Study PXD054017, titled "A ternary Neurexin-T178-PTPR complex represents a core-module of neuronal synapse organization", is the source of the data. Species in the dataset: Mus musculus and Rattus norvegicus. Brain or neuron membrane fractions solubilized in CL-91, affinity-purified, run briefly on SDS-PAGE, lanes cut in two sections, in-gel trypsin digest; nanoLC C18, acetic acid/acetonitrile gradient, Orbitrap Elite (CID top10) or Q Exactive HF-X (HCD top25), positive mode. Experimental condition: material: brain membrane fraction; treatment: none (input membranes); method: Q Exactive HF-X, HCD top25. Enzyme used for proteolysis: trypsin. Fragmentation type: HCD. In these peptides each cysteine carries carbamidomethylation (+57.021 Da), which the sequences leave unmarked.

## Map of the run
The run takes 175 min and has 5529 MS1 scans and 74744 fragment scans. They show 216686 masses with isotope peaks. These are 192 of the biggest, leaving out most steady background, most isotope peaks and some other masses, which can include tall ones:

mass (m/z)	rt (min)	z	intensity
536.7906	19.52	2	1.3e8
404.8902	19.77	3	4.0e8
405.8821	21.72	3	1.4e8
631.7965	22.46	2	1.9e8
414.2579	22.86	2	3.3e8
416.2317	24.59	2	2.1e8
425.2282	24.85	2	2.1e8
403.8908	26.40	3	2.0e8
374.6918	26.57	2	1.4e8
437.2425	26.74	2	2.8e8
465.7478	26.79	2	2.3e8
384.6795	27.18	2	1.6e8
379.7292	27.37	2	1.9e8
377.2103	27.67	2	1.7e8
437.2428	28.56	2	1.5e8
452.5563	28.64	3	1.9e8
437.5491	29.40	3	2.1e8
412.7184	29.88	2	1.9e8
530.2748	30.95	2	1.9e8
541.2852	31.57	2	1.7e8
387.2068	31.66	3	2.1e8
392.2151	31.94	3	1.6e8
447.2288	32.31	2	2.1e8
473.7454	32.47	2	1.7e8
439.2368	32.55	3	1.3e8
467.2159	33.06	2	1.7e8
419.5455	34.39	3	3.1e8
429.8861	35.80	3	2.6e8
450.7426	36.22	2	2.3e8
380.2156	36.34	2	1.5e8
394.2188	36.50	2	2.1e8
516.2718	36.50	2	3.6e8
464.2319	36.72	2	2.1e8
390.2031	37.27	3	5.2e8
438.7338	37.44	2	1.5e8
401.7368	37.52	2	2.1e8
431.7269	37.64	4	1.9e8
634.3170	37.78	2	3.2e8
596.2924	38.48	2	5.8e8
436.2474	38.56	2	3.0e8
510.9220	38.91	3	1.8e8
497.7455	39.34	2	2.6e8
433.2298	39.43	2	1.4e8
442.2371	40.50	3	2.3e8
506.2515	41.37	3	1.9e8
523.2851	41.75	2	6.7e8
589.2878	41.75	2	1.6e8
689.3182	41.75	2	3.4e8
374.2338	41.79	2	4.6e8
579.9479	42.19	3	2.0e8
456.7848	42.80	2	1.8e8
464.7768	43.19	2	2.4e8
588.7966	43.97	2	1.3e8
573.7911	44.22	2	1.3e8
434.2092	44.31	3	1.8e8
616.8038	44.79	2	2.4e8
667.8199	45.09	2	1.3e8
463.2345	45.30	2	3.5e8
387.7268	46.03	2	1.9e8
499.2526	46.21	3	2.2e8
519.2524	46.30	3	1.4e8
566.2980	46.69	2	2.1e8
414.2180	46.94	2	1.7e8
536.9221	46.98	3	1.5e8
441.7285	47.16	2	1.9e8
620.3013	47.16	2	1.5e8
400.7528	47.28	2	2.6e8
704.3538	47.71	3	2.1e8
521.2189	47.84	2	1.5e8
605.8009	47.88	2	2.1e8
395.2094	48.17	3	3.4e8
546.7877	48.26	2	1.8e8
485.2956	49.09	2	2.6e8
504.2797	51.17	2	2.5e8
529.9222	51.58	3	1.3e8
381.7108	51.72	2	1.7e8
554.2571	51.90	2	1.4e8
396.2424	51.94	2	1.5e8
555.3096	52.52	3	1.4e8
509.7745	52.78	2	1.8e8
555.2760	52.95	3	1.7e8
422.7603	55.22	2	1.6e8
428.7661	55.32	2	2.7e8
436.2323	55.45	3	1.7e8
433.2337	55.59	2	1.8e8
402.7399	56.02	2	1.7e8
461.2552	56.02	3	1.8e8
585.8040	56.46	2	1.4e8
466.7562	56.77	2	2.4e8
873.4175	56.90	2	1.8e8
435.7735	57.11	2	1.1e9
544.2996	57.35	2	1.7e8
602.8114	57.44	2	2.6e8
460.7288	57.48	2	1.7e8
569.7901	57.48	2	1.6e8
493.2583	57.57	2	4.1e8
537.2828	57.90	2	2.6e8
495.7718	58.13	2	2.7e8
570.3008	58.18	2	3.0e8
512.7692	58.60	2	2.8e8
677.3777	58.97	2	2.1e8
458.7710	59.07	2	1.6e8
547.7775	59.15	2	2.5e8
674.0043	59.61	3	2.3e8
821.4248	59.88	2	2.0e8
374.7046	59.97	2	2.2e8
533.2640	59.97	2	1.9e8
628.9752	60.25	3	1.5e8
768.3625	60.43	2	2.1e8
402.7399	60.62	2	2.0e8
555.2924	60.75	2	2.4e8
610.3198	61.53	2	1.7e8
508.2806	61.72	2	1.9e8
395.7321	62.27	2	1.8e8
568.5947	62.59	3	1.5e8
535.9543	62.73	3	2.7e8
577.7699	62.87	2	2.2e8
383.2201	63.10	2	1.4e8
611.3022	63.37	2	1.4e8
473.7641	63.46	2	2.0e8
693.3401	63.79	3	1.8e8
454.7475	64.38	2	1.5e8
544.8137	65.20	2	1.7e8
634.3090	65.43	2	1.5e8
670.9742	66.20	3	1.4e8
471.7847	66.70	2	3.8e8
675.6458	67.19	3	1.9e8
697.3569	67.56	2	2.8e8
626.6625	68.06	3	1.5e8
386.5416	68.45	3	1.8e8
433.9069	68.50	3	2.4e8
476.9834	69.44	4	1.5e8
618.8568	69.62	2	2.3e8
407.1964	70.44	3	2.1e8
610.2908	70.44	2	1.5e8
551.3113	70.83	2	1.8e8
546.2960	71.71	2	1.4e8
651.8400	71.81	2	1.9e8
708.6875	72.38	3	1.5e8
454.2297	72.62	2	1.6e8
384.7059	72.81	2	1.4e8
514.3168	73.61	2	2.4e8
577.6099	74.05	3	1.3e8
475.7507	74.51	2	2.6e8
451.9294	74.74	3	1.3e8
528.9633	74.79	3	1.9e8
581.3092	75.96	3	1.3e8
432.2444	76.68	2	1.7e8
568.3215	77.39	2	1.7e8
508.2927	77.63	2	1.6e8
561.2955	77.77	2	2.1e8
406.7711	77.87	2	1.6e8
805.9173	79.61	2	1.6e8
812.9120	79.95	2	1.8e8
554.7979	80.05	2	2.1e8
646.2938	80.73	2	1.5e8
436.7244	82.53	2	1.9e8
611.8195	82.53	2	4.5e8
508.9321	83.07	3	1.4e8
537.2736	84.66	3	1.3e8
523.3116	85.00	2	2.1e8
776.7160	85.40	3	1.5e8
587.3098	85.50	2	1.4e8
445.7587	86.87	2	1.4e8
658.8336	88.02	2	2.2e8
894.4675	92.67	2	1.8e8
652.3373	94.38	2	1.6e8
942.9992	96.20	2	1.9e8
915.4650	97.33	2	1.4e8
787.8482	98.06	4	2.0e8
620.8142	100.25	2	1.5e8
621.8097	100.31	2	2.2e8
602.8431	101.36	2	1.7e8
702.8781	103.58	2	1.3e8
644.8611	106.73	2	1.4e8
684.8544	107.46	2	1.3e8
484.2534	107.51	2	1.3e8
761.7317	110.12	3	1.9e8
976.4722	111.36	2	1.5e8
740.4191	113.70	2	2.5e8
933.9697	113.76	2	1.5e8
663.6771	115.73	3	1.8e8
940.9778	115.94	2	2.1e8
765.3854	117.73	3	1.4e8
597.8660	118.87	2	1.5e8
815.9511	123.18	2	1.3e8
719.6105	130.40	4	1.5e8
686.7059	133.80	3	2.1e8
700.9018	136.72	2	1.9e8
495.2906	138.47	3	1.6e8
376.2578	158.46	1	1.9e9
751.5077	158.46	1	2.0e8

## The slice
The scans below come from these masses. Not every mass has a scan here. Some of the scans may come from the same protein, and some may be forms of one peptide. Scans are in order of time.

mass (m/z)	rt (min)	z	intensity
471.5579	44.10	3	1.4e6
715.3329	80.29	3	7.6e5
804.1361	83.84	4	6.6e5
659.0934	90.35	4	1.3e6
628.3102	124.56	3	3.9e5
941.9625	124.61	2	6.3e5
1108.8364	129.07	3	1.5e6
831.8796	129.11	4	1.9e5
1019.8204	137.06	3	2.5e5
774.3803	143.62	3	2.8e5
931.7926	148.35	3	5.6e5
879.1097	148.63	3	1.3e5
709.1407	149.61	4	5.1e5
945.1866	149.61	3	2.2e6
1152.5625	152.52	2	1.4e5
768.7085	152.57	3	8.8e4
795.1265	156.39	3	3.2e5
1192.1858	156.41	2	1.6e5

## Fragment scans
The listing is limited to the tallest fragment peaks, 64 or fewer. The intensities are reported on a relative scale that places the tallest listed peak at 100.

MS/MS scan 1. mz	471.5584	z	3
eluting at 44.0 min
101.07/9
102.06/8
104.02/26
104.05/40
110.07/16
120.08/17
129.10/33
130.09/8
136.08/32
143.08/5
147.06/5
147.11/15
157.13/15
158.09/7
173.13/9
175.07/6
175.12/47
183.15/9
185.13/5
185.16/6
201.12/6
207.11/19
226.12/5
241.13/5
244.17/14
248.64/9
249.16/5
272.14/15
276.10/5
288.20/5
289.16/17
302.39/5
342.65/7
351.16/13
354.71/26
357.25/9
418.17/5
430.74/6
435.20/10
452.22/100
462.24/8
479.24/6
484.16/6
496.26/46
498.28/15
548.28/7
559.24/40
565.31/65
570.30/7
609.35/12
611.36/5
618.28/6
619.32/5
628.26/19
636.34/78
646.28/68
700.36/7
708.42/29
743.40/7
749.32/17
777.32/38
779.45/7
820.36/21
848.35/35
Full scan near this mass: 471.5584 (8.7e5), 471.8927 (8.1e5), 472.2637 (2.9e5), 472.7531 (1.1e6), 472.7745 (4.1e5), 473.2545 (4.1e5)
Ranked matches:
1. TREGDSMALYNR (high, 99%)
Assignments:
* 102.06 = E immonium
* 104.05 = M immonium
* 136.08 = Y immonium
* 157.13 = AL-CO internal
* 158.09 = y1-NH3
* 175.12 = y1
* 185.13 = AL internal
* 241.13 = b2-NH3
* 272.14 = y2-NH3
* 289.16 = y2
* 435.20 = y3-NH3
* 452.22 = y3
* 479.24 = MALY internal
* 548.28 = y4-NH3
* 559.24 = b5
* 565.31 = y4
* 618.28 = a6
* 619.32 = y5-NH3
* 628.26 = b6-H2O
* 636.34 = y5
* 646.28 = b6
* 749.32 = a7
* 777.32 = b7
* 820.36 = a8
* 848.35 = b8

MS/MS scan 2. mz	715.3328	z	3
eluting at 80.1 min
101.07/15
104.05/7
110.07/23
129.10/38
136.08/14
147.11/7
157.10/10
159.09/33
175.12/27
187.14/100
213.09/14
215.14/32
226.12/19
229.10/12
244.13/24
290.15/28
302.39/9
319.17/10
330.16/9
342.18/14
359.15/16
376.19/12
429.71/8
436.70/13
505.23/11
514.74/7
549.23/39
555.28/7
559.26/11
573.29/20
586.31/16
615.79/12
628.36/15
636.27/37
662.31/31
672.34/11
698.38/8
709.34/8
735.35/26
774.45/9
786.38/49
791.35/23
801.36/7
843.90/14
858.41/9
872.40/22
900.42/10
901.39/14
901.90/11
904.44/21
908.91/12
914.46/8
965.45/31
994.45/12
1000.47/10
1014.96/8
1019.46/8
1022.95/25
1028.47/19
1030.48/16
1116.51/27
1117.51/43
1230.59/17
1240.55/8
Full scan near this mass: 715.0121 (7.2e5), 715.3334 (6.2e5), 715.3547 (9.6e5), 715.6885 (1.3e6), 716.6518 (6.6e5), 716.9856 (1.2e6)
Ranked matches:
1. VGWSRPGCQPDLELGSDDR (high, 99%)
Assignments:
* 101.07 = Q immonium
* 129.10 = a2
* 157.10 = b2
* 159.09 = W immonium
* 175.12 = y1
* 290.15 = y2
* 342.18 = b6 2+
* 514.74 = b9 2+
* 549.23 = y5
* 586.31 = b5
* 662.31 = y6
* 791.35 = y7
* 900.42 = b8
* 904.44 = y8
* 994.45 = y17 2+
* 1000.47 = a9
* 1019.46 = y9
* 1022.95 = y18 2+
* 1028.47 = b9
* 1116.51 = y10
* 1240.55 = b11
Probable second peptide in the scan: TLDKDPMLLSGTHVMEGSGR/3 at m/z 715.35, with b2 215.14, y3 319.17, b3 330.16, y4 376.19, y5 505.23, b5 573.29, y6 636.27, y7 735.35, y8 872.40, b8 914.46, y10 1030.48, y11 1117.51, y12 1230.59

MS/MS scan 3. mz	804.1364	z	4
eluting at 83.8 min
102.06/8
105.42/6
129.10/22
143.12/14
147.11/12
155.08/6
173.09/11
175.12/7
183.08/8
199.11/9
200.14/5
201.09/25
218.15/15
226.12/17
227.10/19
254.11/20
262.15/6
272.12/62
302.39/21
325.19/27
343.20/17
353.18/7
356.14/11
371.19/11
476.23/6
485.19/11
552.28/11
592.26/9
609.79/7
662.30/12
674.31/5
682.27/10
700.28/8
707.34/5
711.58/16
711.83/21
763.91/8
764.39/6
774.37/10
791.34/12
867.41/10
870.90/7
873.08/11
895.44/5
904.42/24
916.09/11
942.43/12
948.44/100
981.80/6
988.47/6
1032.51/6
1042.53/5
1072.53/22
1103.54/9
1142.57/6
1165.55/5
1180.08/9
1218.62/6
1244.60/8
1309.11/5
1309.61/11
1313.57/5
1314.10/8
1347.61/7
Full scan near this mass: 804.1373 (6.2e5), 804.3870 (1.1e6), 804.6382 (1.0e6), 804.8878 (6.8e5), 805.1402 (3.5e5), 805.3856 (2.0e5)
Ranked matches:
1. EAAVPEEEGGTPEKEISIEDAKLEGEEEAK (high, 99%)
Assignments:
* 102.06 = a1
* 129.10 = y1-H2O
* 147.11 = y1
* 173.09 = a2
* 183.08 = b2-H2O
* 199.11 = TP internal
* 200.14 = y2-H2O
* 201.09 = b2
* 218.15 = y2
* 227.10 = PE internal
* 254.11 = b3-H2O
* 272.12 = b3
* 343.20 = a4
* 353.18 = b4-H2O
* 356.14 = PEE internal
* 371.19 = b4
* 476.23 = y4
* 485.19 = PEEE internal
* 552.28 = y10 2+
* 609.79 = y11 2+
* 662.30 = y6
* 674.31 = y12 2+
* 774.37 = y14 2+
* 791.34 = y7
* 873.08 = y24 3+
* 895.44 = y16 2+
* 904.42 = y8
* 916.09 = y25 3+
* 948.44 = y26 3+
* 1032.51 = y9
* 1072.53 = y19 2+
* 1103.54 = y10
* 1142.57 = y21-H2O 2+
* 1180.08 = y22 2+
* 1244.60 = y23 2+
* 1309.11 = y24 2+
* 1309.61 = y24 2+ 13C

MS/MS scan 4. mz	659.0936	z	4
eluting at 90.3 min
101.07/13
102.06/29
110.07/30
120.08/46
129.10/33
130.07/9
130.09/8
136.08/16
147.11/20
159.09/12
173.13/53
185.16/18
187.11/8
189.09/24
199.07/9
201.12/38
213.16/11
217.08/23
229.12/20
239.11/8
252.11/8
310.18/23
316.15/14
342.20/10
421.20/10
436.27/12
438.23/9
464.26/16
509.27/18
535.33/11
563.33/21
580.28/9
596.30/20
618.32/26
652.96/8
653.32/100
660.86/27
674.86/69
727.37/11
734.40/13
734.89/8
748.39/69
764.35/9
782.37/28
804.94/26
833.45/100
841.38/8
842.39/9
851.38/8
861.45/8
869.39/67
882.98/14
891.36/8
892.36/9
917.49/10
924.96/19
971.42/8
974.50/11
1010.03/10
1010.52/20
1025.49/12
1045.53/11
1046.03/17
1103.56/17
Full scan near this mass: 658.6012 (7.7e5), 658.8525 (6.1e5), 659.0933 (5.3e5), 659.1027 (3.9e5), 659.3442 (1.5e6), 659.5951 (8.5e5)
Ranked matches:
1. LVNHVSSMRPNIFLGVSEGSAQYK (high, 99%)
Assignments:
* 101.07 = Q immonium
* 102.06 = E immonium
* 110.07 = H immonium
* 120.08 = F immonium
* 129.10 = y1-H2O
* 130.09 = y1-NH3
* 136.08 = Y immonium
* 147.11 = y1
* 185.16 = a2
* 187.11 = VS internal
* 189.09 = SE-CO internal
* 199.07 = SE-H2O internal
* 213.16 = b2
* 217.08 = SE internal
* 252.11 = NH internal
* 310.18 = y2
* 316.15 = VSE internal
* 421.20 = y3-NH3
* 436.27 = a4
* 438.23 = y3
* 464.26 = b4
* 509.27 = y4
* 535.33 = a5
* 563.33 = b5
* 596.30 = y5
* 618.32 = b11 2+
* 653.32 = y6
* 674.86 = b12 2+
* 748.39 = b13 2+
* 764.35 = y7-H2O
* 782.37 = y7
* 804.94 = b14 2+
* 833.45 = b15 2+
* 869.39 = y8
* 882.98 = b16 2+
* 917.49 = b17-H2O 2+
* 1010.52 = b19-H2O 2+
* 1025.49 = y10

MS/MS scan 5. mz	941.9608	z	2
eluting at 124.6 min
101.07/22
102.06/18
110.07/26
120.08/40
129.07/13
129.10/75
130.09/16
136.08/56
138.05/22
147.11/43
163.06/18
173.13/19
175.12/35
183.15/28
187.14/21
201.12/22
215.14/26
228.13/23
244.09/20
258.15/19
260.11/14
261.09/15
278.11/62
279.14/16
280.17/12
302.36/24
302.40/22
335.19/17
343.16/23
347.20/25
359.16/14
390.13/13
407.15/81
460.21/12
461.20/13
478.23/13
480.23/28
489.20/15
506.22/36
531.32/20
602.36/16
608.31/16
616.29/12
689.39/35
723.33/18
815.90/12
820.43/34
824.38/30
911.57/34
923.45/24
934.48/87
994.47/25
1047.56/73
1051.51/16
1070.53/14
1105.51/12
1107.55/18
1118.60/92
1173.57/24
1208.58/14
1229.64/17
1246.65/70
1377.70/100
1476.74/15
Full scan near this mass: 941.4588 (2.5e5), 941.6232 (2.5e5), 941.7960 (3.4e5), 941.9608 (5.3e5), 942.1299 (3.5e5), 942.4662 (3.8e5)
Ranked matches:
1. YNEVMQALNMSAALTAR (high, 99%)
Assignments:
* 101.07 = Q immonium
* 102.06 = E immonium
* 136.08 = Y immonium
* 175.12 = y1
* 187.14 = LT-CO internal
* 215.14 = LT internal
* 228.13 = LN internal
* 244.09 = NE internal
* 260.11 = b2-H2O
* 261.09 = b2-NH3
* 278.11 = b2
* 343.16 = NEV internal
* 347.20 = y3
* 390.13 = b3-NH3
* 407.15 = b3
* 478.23 = a4
* 489.20 = b4-NH3
* 506.22 = b4
* 531.32 = y5
* 602.36 = y6
* 689.39 = y7
* 820.43 = y8
* 934.48 = y9
* 1047.56 = y10
* 1118.60 = y11
* 1229.64 = y12-NH3
* 1246.65 = y12
* 1377.70 = y13

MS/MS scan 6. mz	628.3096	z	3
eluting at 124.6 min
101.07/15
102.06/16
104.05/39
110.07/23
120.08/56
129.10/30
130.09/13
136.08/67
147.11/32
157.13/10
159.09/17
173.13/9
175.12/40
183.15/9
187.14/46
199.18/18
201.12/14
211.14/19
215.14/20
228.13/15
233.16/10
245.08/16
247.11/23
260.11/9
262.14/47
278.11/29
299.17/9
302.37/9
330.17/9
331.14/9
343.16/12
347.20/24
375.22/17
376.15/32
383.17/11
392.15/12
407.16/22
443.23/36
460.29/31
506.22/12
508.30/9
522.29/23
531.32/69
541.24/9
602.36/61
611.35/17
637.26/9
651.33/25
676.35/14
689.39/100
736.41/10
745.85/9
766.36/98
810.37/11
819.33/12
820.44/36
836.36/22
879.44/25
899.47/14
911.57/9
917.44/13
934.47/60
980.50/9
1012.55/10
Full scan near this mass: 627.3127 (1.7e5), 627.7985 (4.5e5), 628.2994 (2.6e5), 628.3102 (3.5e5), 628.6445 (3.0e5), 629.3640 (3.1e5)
Same neutral mass as scan 5, in a different charge state and at about the same time. Recurring here: that scan's b4, y1, y3, y5, y6, y7, y8 and y9.
Ranked matches:
1. YNEVMQALNMSAALTAR (high, 99%)
Assignments:
* 101.07 = Q immonium
* 102.06 = E immonium
* 104.05 = M immonium
* 136.08 = Y immonium
* 175.12 = y1
* 187.14 = LT-CO internal
* 215.14 = LT internal
* 228.13 = LN internal
* 260.11 = b2-H2O
* 278.11 = b2
* 299.17 = ALN internal
* 330.17 = y3-NH3
* 331.14 = MQA internal
* 343.16 = NEV internal
* 347.20 = y3
* 407.16 = b3
* 460.29 = y4
* 506.22 = b4
* 531.32 = y5
* 602.36 = y6
* 637.26 = b5
* 689.39 = y7
* 819.33 = b7-NH3
* 820.44 = y8
* 836.36 = b7
* 917.44 = y9-NH3
* 934.47 = y9

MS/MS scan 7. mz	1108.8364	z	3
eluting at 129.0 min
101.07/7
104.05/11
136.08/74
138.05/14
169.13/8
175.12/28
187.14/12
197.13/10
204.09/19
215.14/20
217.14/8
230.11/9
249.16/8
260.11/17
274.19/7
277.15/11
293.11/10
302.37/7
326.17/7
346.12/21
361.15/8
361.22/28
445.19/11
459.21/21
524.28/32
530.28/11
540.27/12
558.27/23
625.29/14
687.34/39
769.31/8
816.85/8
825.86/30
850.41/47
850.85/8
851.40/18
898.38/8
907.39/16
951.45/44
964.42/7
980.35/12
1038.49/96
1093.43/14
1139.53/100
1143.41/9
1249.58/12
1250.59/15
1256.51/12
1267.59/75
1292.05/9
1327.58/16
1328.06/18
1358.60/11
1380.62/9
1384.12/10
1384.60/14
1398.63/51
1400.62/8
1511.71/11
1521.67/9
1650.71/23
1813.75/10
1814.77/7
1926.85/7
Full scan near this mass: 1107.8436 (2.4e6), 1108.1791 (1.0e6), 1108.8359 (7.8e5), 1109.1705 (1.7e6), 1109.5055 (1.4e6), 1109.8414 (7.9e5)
Ranked matches:
1. LTEDVLADDRDDYEYLMQTSTYYYSVR (high, 99%)
Assignments:
* 101.07 = Q immonium
* 104.05 = M immonium
* 136.08 = Y immonium
* 175.12 = y1
* 187.14 = a2
* 197.13 = b2-H2O
* 215.14 = b2
* 230.11 = QT internal
* 249.16 = YL-CO internal
* 260.11 = MQ internal
* 274.19 = y2
* 277.15 = YL internal
* 293.11 = YE internal
* 326.17 = b3-H2O
* 346.12 = TED internal
* 361.15 = MQT internal
* 361.22 = y3
* 445.19 = TEDV internal
* 459.21 = b4
* 524.28 = y4
* 530.28 = a5
* 540.27 = b5-H2O
* 558.27 = b5
* 625.29 = y10-H2O 2+
* 687.34 = y5
* 816.85 = b14-H2O 2+
* 825.86 = b14 2+
* 850.41 = y6
* 851.40 = y6 13C
* 898.38 = b15-H2O 2+
* 907.39 = b15 2+
* 951.45 = y7
* 1038.49 = y8
* 1139.53 = y9
* 1249.58 = y10-H2O
* 1250.59 = y10-H2O 13C
* 1267.59 = y10
* 1292.05 = y20 2+
* 1327.58 = y21 2+
* 1328.06 = y21 2+ 13C
* 1358.60 = b12
* 1380.62 = y11-H2O
* 1398.63 = y11
* 1511.71 = y12
* 1521.67 = b13
* 1650.71 = b14
* 1926.85 = b16

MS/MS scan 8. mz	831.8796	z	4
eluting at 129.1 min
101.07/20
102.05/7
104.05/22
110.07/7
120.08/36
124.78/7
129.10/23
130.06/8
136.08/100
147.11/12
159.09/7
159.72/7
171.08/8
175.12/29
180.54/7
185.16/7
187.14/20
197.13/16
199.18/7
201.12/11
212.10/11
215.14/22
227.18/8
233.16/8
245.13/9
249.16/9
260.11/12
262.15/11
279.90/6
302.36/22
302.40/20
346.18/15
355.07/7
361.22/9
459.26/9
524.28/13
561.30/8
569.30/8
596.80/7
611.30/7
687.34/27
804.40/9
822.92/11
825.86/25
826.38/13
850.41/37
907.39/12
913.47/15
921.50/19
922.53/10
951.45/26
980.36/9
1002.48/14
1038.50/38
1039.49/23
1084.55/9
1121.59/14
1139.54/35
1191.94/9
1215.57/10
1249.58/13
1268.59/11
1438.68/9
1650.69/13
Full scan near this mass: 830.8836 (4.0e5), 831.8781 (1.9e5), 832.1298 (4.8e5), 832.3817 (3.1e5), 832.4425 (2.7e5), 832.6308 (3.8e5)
The same neutral mass as scan 7, at another charge and at about the same time. Shared peaks include that scan's y1, y3, y4, y5, y6, y7, y8 and y9.
Ranked matches:
1. LTEDVLADDRDDYEYLMQTSTYYYSVR (fairly high, 90%)
Assignments:
* 101.07 = Q immonium
* 102.05 = E immonium
* 104.05 = M immonium
* 136.08 = Y immonium
* 175.12 = y1
* 187.14 = a2
* 197.13 = b2-H2O
* 215.14 = b2
* 245.13 = LM internal
* 260.11 = MQ internal
* 361.22 = y3
* 524.28 = y4
* 687.34 = y5
* 825.86 = b14 2+
* 850.41 = y6
* 907.39 = b15 2+
* 951.45 = y7
* 1038.50 = y8
* 1039.49 = y8 13C
* 1139.54 = y9
* 1249.58 = y10-H2O
* 1650.69 = b14

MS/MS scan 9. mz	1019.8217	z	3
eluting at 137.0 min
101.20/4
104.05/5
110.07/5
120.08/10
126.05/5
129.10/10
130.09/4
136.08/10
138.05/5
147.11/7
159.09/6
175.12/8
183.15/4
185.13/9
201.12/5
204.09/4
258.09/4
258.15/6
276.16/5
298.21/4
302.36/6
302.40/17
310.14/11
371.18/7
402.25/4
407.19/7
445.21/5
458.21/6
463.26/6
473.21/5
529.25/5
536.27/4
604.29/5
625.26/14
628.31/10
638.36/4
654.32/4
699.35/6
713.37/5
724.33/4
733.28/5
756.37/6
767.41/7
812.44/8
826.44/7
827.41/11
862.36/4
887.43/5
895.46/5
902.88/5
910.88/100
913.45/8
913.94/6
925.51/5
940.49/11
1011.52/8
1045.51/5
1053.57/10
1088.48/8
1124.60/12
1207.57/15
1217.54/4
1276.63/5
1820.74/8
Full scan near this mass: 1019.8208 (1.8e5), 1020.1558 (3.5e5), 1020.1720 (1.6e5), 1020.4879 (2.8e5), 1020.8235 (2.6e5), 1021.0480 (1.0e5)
Ranked matches:
1. LALPCLSAVAGALPPDYMESNYVSMMEK (high, 99%)
Assignments:
* 104.05 = M immonium
* 129.10 = y1-H2O
* 130.09 = y1-NH3
* 136.08 = Y immonium
* 147.11 = y1
* 185.13 = b2
* 201.12 = LS internal
* 258.09 = PC internal
* 258.15 = y2-H2O
* 276.16 = y2
* 298.21 = b3
* 310.14 = PPD internal
* 371.18 = LPC internal
* 407.19 = y3
* 458.21 = PCLS internal
* 473.21 = PPDY internal
* 529.25 = PCLSA internal
* 625.26 = y5
* 628.31 = PCLSAV internal
* 724.33 = y6
* 733.28 = PPDYME internal
* 826.44 = b8
* 862.36 = y14 2+
* 910.88 = y15 2+
* 925.51 = b9
* 1053.57 = b11
* 1088.48 = y9
* 1124.60 = b12
* 1217.54 = y10
* 1820.74 = y15

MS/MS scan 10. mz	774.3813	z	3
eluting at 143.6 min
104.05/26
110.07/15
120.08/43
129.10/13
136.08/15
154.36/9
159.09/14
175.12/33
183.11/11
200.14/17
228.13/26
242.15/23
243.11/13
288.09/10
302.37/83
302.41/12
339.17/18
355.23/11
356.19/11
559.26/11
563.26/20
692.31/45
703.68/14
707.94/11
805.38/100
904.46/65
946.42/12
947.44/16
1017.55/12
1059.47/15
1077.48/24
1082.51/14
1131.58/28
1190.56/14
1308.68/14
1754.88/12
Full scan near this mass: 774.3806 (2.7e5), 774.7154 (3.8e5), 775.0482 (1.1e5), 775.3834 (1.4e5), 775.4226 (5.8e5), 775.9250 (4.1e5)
Ranked matches:
1. QNLFQEEGMINLVLECIDR (high, 99%)
Assignments:
* 104.05 = M immonium
* 120.08 = F immonium
* 175.12 = y1
* 200.14 = NL-CO internal
* 228.13 = NL internal
* 243.11 = b2
* 339.17 = b3-NH3
* 356.19 = b3
* 563.26 = y4
* 692.31 = y5
* 805.38 = y6
* 904.46 = y7
* 946.42 = b8
* 1017.55 = y8
* 1059.47 = b9-H2O
* 1077.48 = b9
* 1131.58 = y9
* 1190.56 = b10

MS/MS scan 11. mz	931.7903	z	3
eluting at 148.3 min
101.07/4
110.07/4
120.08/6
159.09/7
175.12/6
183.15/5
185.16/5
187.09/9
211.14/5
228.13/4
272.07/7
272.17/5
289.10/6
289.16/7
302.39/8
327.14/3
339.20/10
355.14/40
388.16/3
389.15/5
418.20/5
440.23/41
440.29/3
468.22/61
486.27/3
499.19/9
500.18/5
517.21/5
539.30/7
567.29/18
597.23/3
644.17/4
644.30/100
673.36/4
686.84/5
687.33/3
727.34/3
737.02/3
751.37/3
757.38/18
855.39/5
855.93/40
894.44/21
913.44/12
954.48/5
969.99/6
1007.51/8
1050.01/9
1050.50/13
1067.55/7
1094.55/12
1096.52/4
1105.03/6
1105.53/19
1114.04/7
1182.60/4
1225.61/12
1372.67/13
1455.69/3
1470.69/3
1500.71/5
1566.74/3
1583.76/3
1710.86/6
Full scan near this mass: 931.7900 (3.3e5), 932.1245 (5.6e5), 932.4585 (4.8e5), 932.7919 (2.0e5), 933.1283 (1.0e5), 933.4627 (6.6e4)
Ranked matches:
1. (pyro)-QGWLVQCLDPLQFMSLHIPEENR (high, 99%)
Assignments:
* 101.07 = Q immonium
* 110.07 = H immonium
* 120.08 = F immonium
* 159.09 = W immonium
* 175.12 = y1
* 183.15 = PL-CO internal
* 211.14 = PL internal
* 228.13 = VQ internal
* 289.10 = QC internal
* 289.16 = y2
* 327.14 = a3
* 339.20 = PLQ internal
* 355.14 = b3
* 388.16 = VQC internal
* 389.15 = CLD internal
* 418.20 = y3
* 440.23 = a4
* 468.22 = b4
* 486.27 = PLQF internal
* 517.21 = QCLD internal
* 539.30 = a5
* 567.29 = b5
* 644.30 = y5
* 686.84 = y11 2+
* 687.33 = y11 2+ 13C
* 757.38 = y6
* 855.39 = b7
* 855.93 = y14 2+
* 894.44 = y7
* 913.44 = y15 2+
* 969.99 = y16 2+
* 1050.01 = y17 2+
* 1050.50 = y17 2+ 13C
* 1094.55 = y9
* 1105.03 = y18-H2O 2+
* 1105.53 = y18-NH3 2+
* 1114.04 = y18 2+
* 1225.61 = y10
* 1372.67 = y11
* 1500.71 = y12
* 1710.86 = y14

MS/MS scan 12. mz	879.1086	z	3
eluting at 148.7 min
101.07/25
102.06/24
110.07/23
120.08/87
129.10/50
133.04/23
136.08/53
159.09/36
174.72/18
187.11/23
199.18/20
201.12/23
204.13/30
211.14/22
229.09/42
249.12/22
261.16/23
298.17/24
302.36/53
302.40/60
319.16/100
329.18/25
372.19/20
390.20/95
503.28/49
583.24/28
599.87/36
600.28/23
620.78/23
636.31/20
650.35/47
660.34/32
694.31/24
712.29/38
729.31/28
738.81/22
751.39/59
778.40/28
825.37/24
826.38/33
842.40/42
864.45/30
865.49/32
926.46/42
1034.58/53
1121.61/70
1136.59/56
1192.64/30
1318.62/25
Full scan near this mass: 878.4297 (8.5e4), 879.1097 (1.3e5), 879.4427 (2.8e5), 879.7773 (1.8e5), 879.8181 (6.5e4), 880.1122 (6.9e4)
Ranked matches:
1. NNSNGLEIGCVVDAASGLLTFIAN(deam)GK (high, 98%)
Assignments:
* 102.06 = E immonium
* 120.08 = F immonium
* 129.10 = y1-H2O
* 133.04 = C(cam) immonium
* 187.11 = y2-NH3
* 204.13 = y2
* 229.09 = b2
* 249.12 = TF internal
* 261.16 = FI internal
* 319.16 = y3
* 329.18 = ASGL internal
* 372.19 = y4-H2O
* 390.20 = y4
* 503.28 = y5
* 583.24 = b6-NH3
* 600.28 = b6
* 650.35 = y6
* 712.29 = b7-NH3
* 729.31 = b7
* 751.39 = y7
* 825.37 = b8-NH3
* 842.40 = b8
* 1034.58 = y10
* 1121.61 = y11
* 1192.64 = y12

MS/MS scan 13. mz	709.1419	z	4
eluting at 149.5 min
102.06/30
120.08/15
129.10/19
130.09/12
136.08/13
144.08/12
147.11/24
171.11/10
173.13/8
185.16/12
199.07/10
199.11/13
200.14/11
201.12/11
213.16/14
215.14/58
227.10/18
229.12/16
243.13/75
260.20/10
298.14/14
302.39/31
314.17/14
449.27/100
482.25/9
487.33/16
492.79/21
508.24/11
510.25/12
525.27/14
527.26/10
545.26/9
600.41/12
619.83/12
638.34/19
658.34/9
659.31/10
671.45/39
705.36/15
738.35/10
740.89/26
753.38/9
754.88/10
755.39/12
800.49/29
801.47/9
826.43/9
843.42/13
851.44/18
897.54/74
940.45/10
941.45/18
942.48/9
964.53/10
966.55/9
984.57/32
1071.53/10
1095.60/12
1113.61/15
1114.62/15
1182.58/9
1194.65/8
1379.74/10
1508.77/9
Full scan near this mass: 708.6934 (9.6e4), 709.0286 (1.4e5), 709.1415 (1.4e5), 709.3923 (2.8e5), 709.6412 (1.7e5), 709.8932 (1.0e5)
Ranked matches:
1. LEASSGILEVLHCVLVESPEALNIIK (high, 99%)
Assignments:
* 102.06 = E immonium
* 129.10 = y1-H2O
* 130.09 = y1-NH3
* 147.11 = y1
* 171.11 = GI internal
* 185.16 = VL-CO internal
* 199.11 = PE-CO internal
* 201.12 = EV-CO internal
* 213.16 = VL internal
* 215.14 = a2
* 227.10 = PE internal
* 229.12 = EV internal
* 243.13 = b2
* 260.20 = y2
* 298.14 = PEA internal
* 314.17 = b3
* 449.27 = y8 2+
* 487.33 = y4
* 492.79 = y9 2+
* 510.25 = VLHC internal
* 525.27 = PEALN internal
* 600.41 = y5
* 638.34 = PEALNI internal
* 658.34 = b7
* 671.45 = y6
* 705.36 = b13 2+
* 754.88 = b14 2+
* 755.39 = b14 2+ 13C
* 800.49 = y7
* 897.54 = y8
* 966.55 = y9-H2O
* 984.57 = y9
* 1095.60 = y10-H2O
* 1113.61 = y10
* 1114.62 = y10 13C
* 1194.65 = y11-H2O
* 1508.77 = b14

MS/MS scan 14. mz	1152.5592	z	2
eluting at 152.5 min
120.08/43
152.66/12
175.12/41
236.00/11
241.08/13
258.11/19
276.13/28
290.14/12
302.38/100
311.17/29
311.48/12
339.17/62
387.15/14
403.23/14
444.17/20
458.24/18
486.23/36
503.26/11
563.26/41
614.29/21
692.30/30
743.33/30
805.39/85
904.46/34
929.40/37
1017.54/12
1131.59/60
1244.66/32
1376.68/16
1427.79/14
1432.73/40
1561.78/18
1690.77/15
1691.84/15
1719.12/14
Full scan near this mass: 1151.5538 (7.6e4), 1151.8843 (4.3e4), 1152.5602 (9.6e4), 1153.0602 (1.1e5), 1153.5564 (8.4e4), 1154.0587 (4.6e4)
Relative to scan 10, the neutral mass is about 17.02 Da lighter. Shared peaks include scan 10's y1, y4, y5, y6, y7, y8 and y9. Moved by the same mass: that scan's b3 to 339.17, b8 to 929.40.
Ranked matches:
1. (pyro)-QNLFQEEGMINLVLECIDR (high, 99%)
Assignments:
* 120.08 = F immonium
* 175.12 = y1
* 258.11 = QE internal
* 276.13 = FQ internal
* 290.14 = y2
* 311.17 = a3
* 339.17 = b3
* 387.15 = QEE internal
* 403.23 = y3
* 444.17 = QEEG internal
* 458.24 = a4
* 486.23 = b4
* 503.26 = NLFQ internal
* 563.26 = y4
* 614.29 = b5
* 692.30 = y5
* 743.33 = b6
* 805.39 = y6
* 904.46 = y7
* 929.40 = b8
* 1017.54 = y8
* 1131.59 = y9
* 1244.66 = y10
* 1432.73 = y12
* 1561.78 = y13

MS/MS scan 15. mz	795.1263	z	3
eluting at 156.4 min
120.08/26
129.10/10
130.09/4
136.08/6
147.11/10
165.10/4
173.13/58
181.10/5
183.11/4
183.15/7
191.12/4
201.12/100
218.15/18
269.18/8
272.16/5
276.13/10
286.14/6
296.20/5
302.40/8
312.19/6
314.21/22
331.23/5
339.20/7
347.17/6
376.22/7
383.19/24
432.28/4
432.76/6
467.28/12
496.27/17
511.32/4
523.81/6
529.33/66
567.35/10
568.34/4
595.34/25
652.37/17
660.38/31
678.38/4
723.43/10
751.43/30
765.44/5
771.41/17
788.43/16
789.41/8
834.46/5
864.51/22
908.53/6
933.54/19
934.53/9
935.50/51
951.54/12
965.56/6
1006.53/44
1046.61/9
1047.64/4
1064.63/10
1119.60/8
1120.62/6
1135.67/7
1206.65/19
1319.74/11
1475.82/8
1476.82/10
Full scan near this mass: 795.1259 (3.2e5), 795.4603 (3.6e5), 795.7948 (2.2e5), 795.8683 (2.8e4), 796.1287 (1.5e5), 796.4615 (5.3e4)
Ranked matches:
1. SLIPLGDLVGVISIAFQMPTIAK (high, 99%)
Assignments:
* 120.08 = F immonium
* 129.10 = y1-H2O
* 130.09 = y1-NH3
* 147.11 = y1
* 173.13 = a2
* 183.11 = b2-H2O
* 201.12 = b2
* 218.15 = y2
* 272.16 = SIA internal
* 276.13 = FQ internal
* 286.14 = LGD internal
* 296.20 = b3-H2O
* 312.19 = PTI internal
* 314.21 = b3
* 331.23 = y3
* 347.17 = AFQ internal
* 383.19 = PLGD internal
* 432.28 = y4
* 496.27 = PLGDL internal
* 511.32 = y5-H2O
* 529.33 = y5
* 595.34 = PLGDLV internal
* 660.38 = y6
* 678.38 = b7-H2O
* 771.41 = y7-NH3
* 788.43 = y7
* 908.53 = b9
* 935.50 = y8
* 965.56 = b10
* 1006.53 = y9
* 1064.63 = b11
* 1206.65 = y11
* 1319.74 = y12
* 1475.82 = y14
* 1476.82 = y14 13C

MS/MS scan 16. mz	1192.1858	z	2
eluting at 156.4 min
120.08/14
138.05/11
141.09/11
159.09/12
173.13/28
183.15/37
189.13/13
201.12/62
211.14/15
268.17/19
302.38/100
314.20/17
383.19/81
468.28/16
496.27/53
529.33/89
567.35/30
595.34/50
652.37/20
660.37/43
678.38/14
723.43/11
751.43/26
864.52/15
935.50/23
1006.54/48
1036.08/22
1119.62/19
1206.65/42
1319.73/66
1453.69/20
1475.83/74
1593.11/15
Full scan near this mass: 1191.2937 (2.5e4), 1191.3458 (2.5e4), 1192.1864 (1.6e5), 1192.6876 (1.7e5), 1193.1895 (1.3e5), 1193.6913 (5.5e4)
Same neutral mass as scan 15, at another charge and at about the same time. The peaks in common include that scan's b3, y5, y6, y8, y9, y11, y12 and y14.
Ranked matches:
1. SLIPLGDLVGVISIAFQMPTIAK (fairly high, 90%)
Assignments:
* 120.08 = F immonium
* 173.13 = a2
* 183.15 = IP-CO internal
* 201.12 = b2
* 211.14 = IP internal
* 268.17 = PLG internal
* 314.20 = b3
* 383.19 = PLGD internal
* 496.27 = PLGDL internal
* 529.33 = y5
* 595.34 = PLGDLV internal
* 660.37 = y6
* 678.38 = b7-H2O
* 935.50 = y8
* 1006.54 = y9
* 1119.62 = y10
* 1206.65 = y11
* 1319.73 = y12
* 1475.83 = y14

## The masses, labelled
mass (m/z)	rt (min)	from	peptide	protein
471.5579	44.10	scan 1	TREGDSMALYNR	Ryr2
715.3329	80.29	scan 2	VGWSRPGCQPDLELGSDDR	Ryr2
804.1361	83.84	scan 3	EAAVPEEEGGTPEKEISIEDAKLEGEEEAK	Ryr2
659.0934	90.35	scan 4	LVNHVSSMRPNIFLGVSEGSAQYK	Ryr2
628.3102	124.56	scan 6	YNEVMQALNMSAALTAR	Ryr2
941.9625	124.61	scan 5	YNEVMQALNMSAALTAR	Ryr2
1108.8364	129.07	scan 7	LTEDVLADDRDDYEYLMQTSTYYYSVR	Ryr2
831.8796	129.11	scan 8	LTEDVLADDRDDYEYLMQTSTYYYSVR	Ryr2
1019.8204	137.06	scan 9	LALPCLSAVAGALPPDYMESNYVSMMEK	Ryr2
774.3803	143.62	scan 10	QNLFQEEGMINLVLECIDR	Ryr2
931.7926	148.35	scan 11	(pyro)-QGWLVQCLDPLQFMSLHIPEENR	Ryr2
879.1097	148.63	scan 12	NNSNGLEIGCVVDAASGLLTFIAN(deam)GK	Ryr2
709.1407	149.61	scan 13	LEASSGILEVLHCVLVESPEALNIIK	Ryr2
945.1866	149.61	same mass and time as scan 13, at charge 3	LEASSGILEVLHCVLVESPEALNIIK	Ryr2
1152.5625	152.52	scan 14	(pyro)-QNLFQEEGMINLVLECIDR	Ryr2
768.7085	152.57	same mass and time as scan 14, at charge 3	(pyro)-QNLFQEEGMINLVLECIDR	Ryr2
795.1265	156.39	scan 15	SLIPLGDLVGVISIAFQMPTIAK	Ryr2
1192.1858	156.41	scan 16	SLIPLGDLVGVISIAFQMPTIAK	Ryr2

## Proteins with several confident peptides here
- Scans 1, 2, 3, 4, 5, 6, 7, 8, 9, 10, 11, 12, 13, 14, 15 and 16: 12 peptides of Ryanodine receptor 2 (Ryr2, E9Q401). These scans cover residues 486-504, 565-590, 648-671, 1115-1133, 1405-1431, 1501-1526, 1616-1638, 1854-1883, 1943-1959, 2424-2446, 2663-2690 and 2791-2802 of its 4966 residues.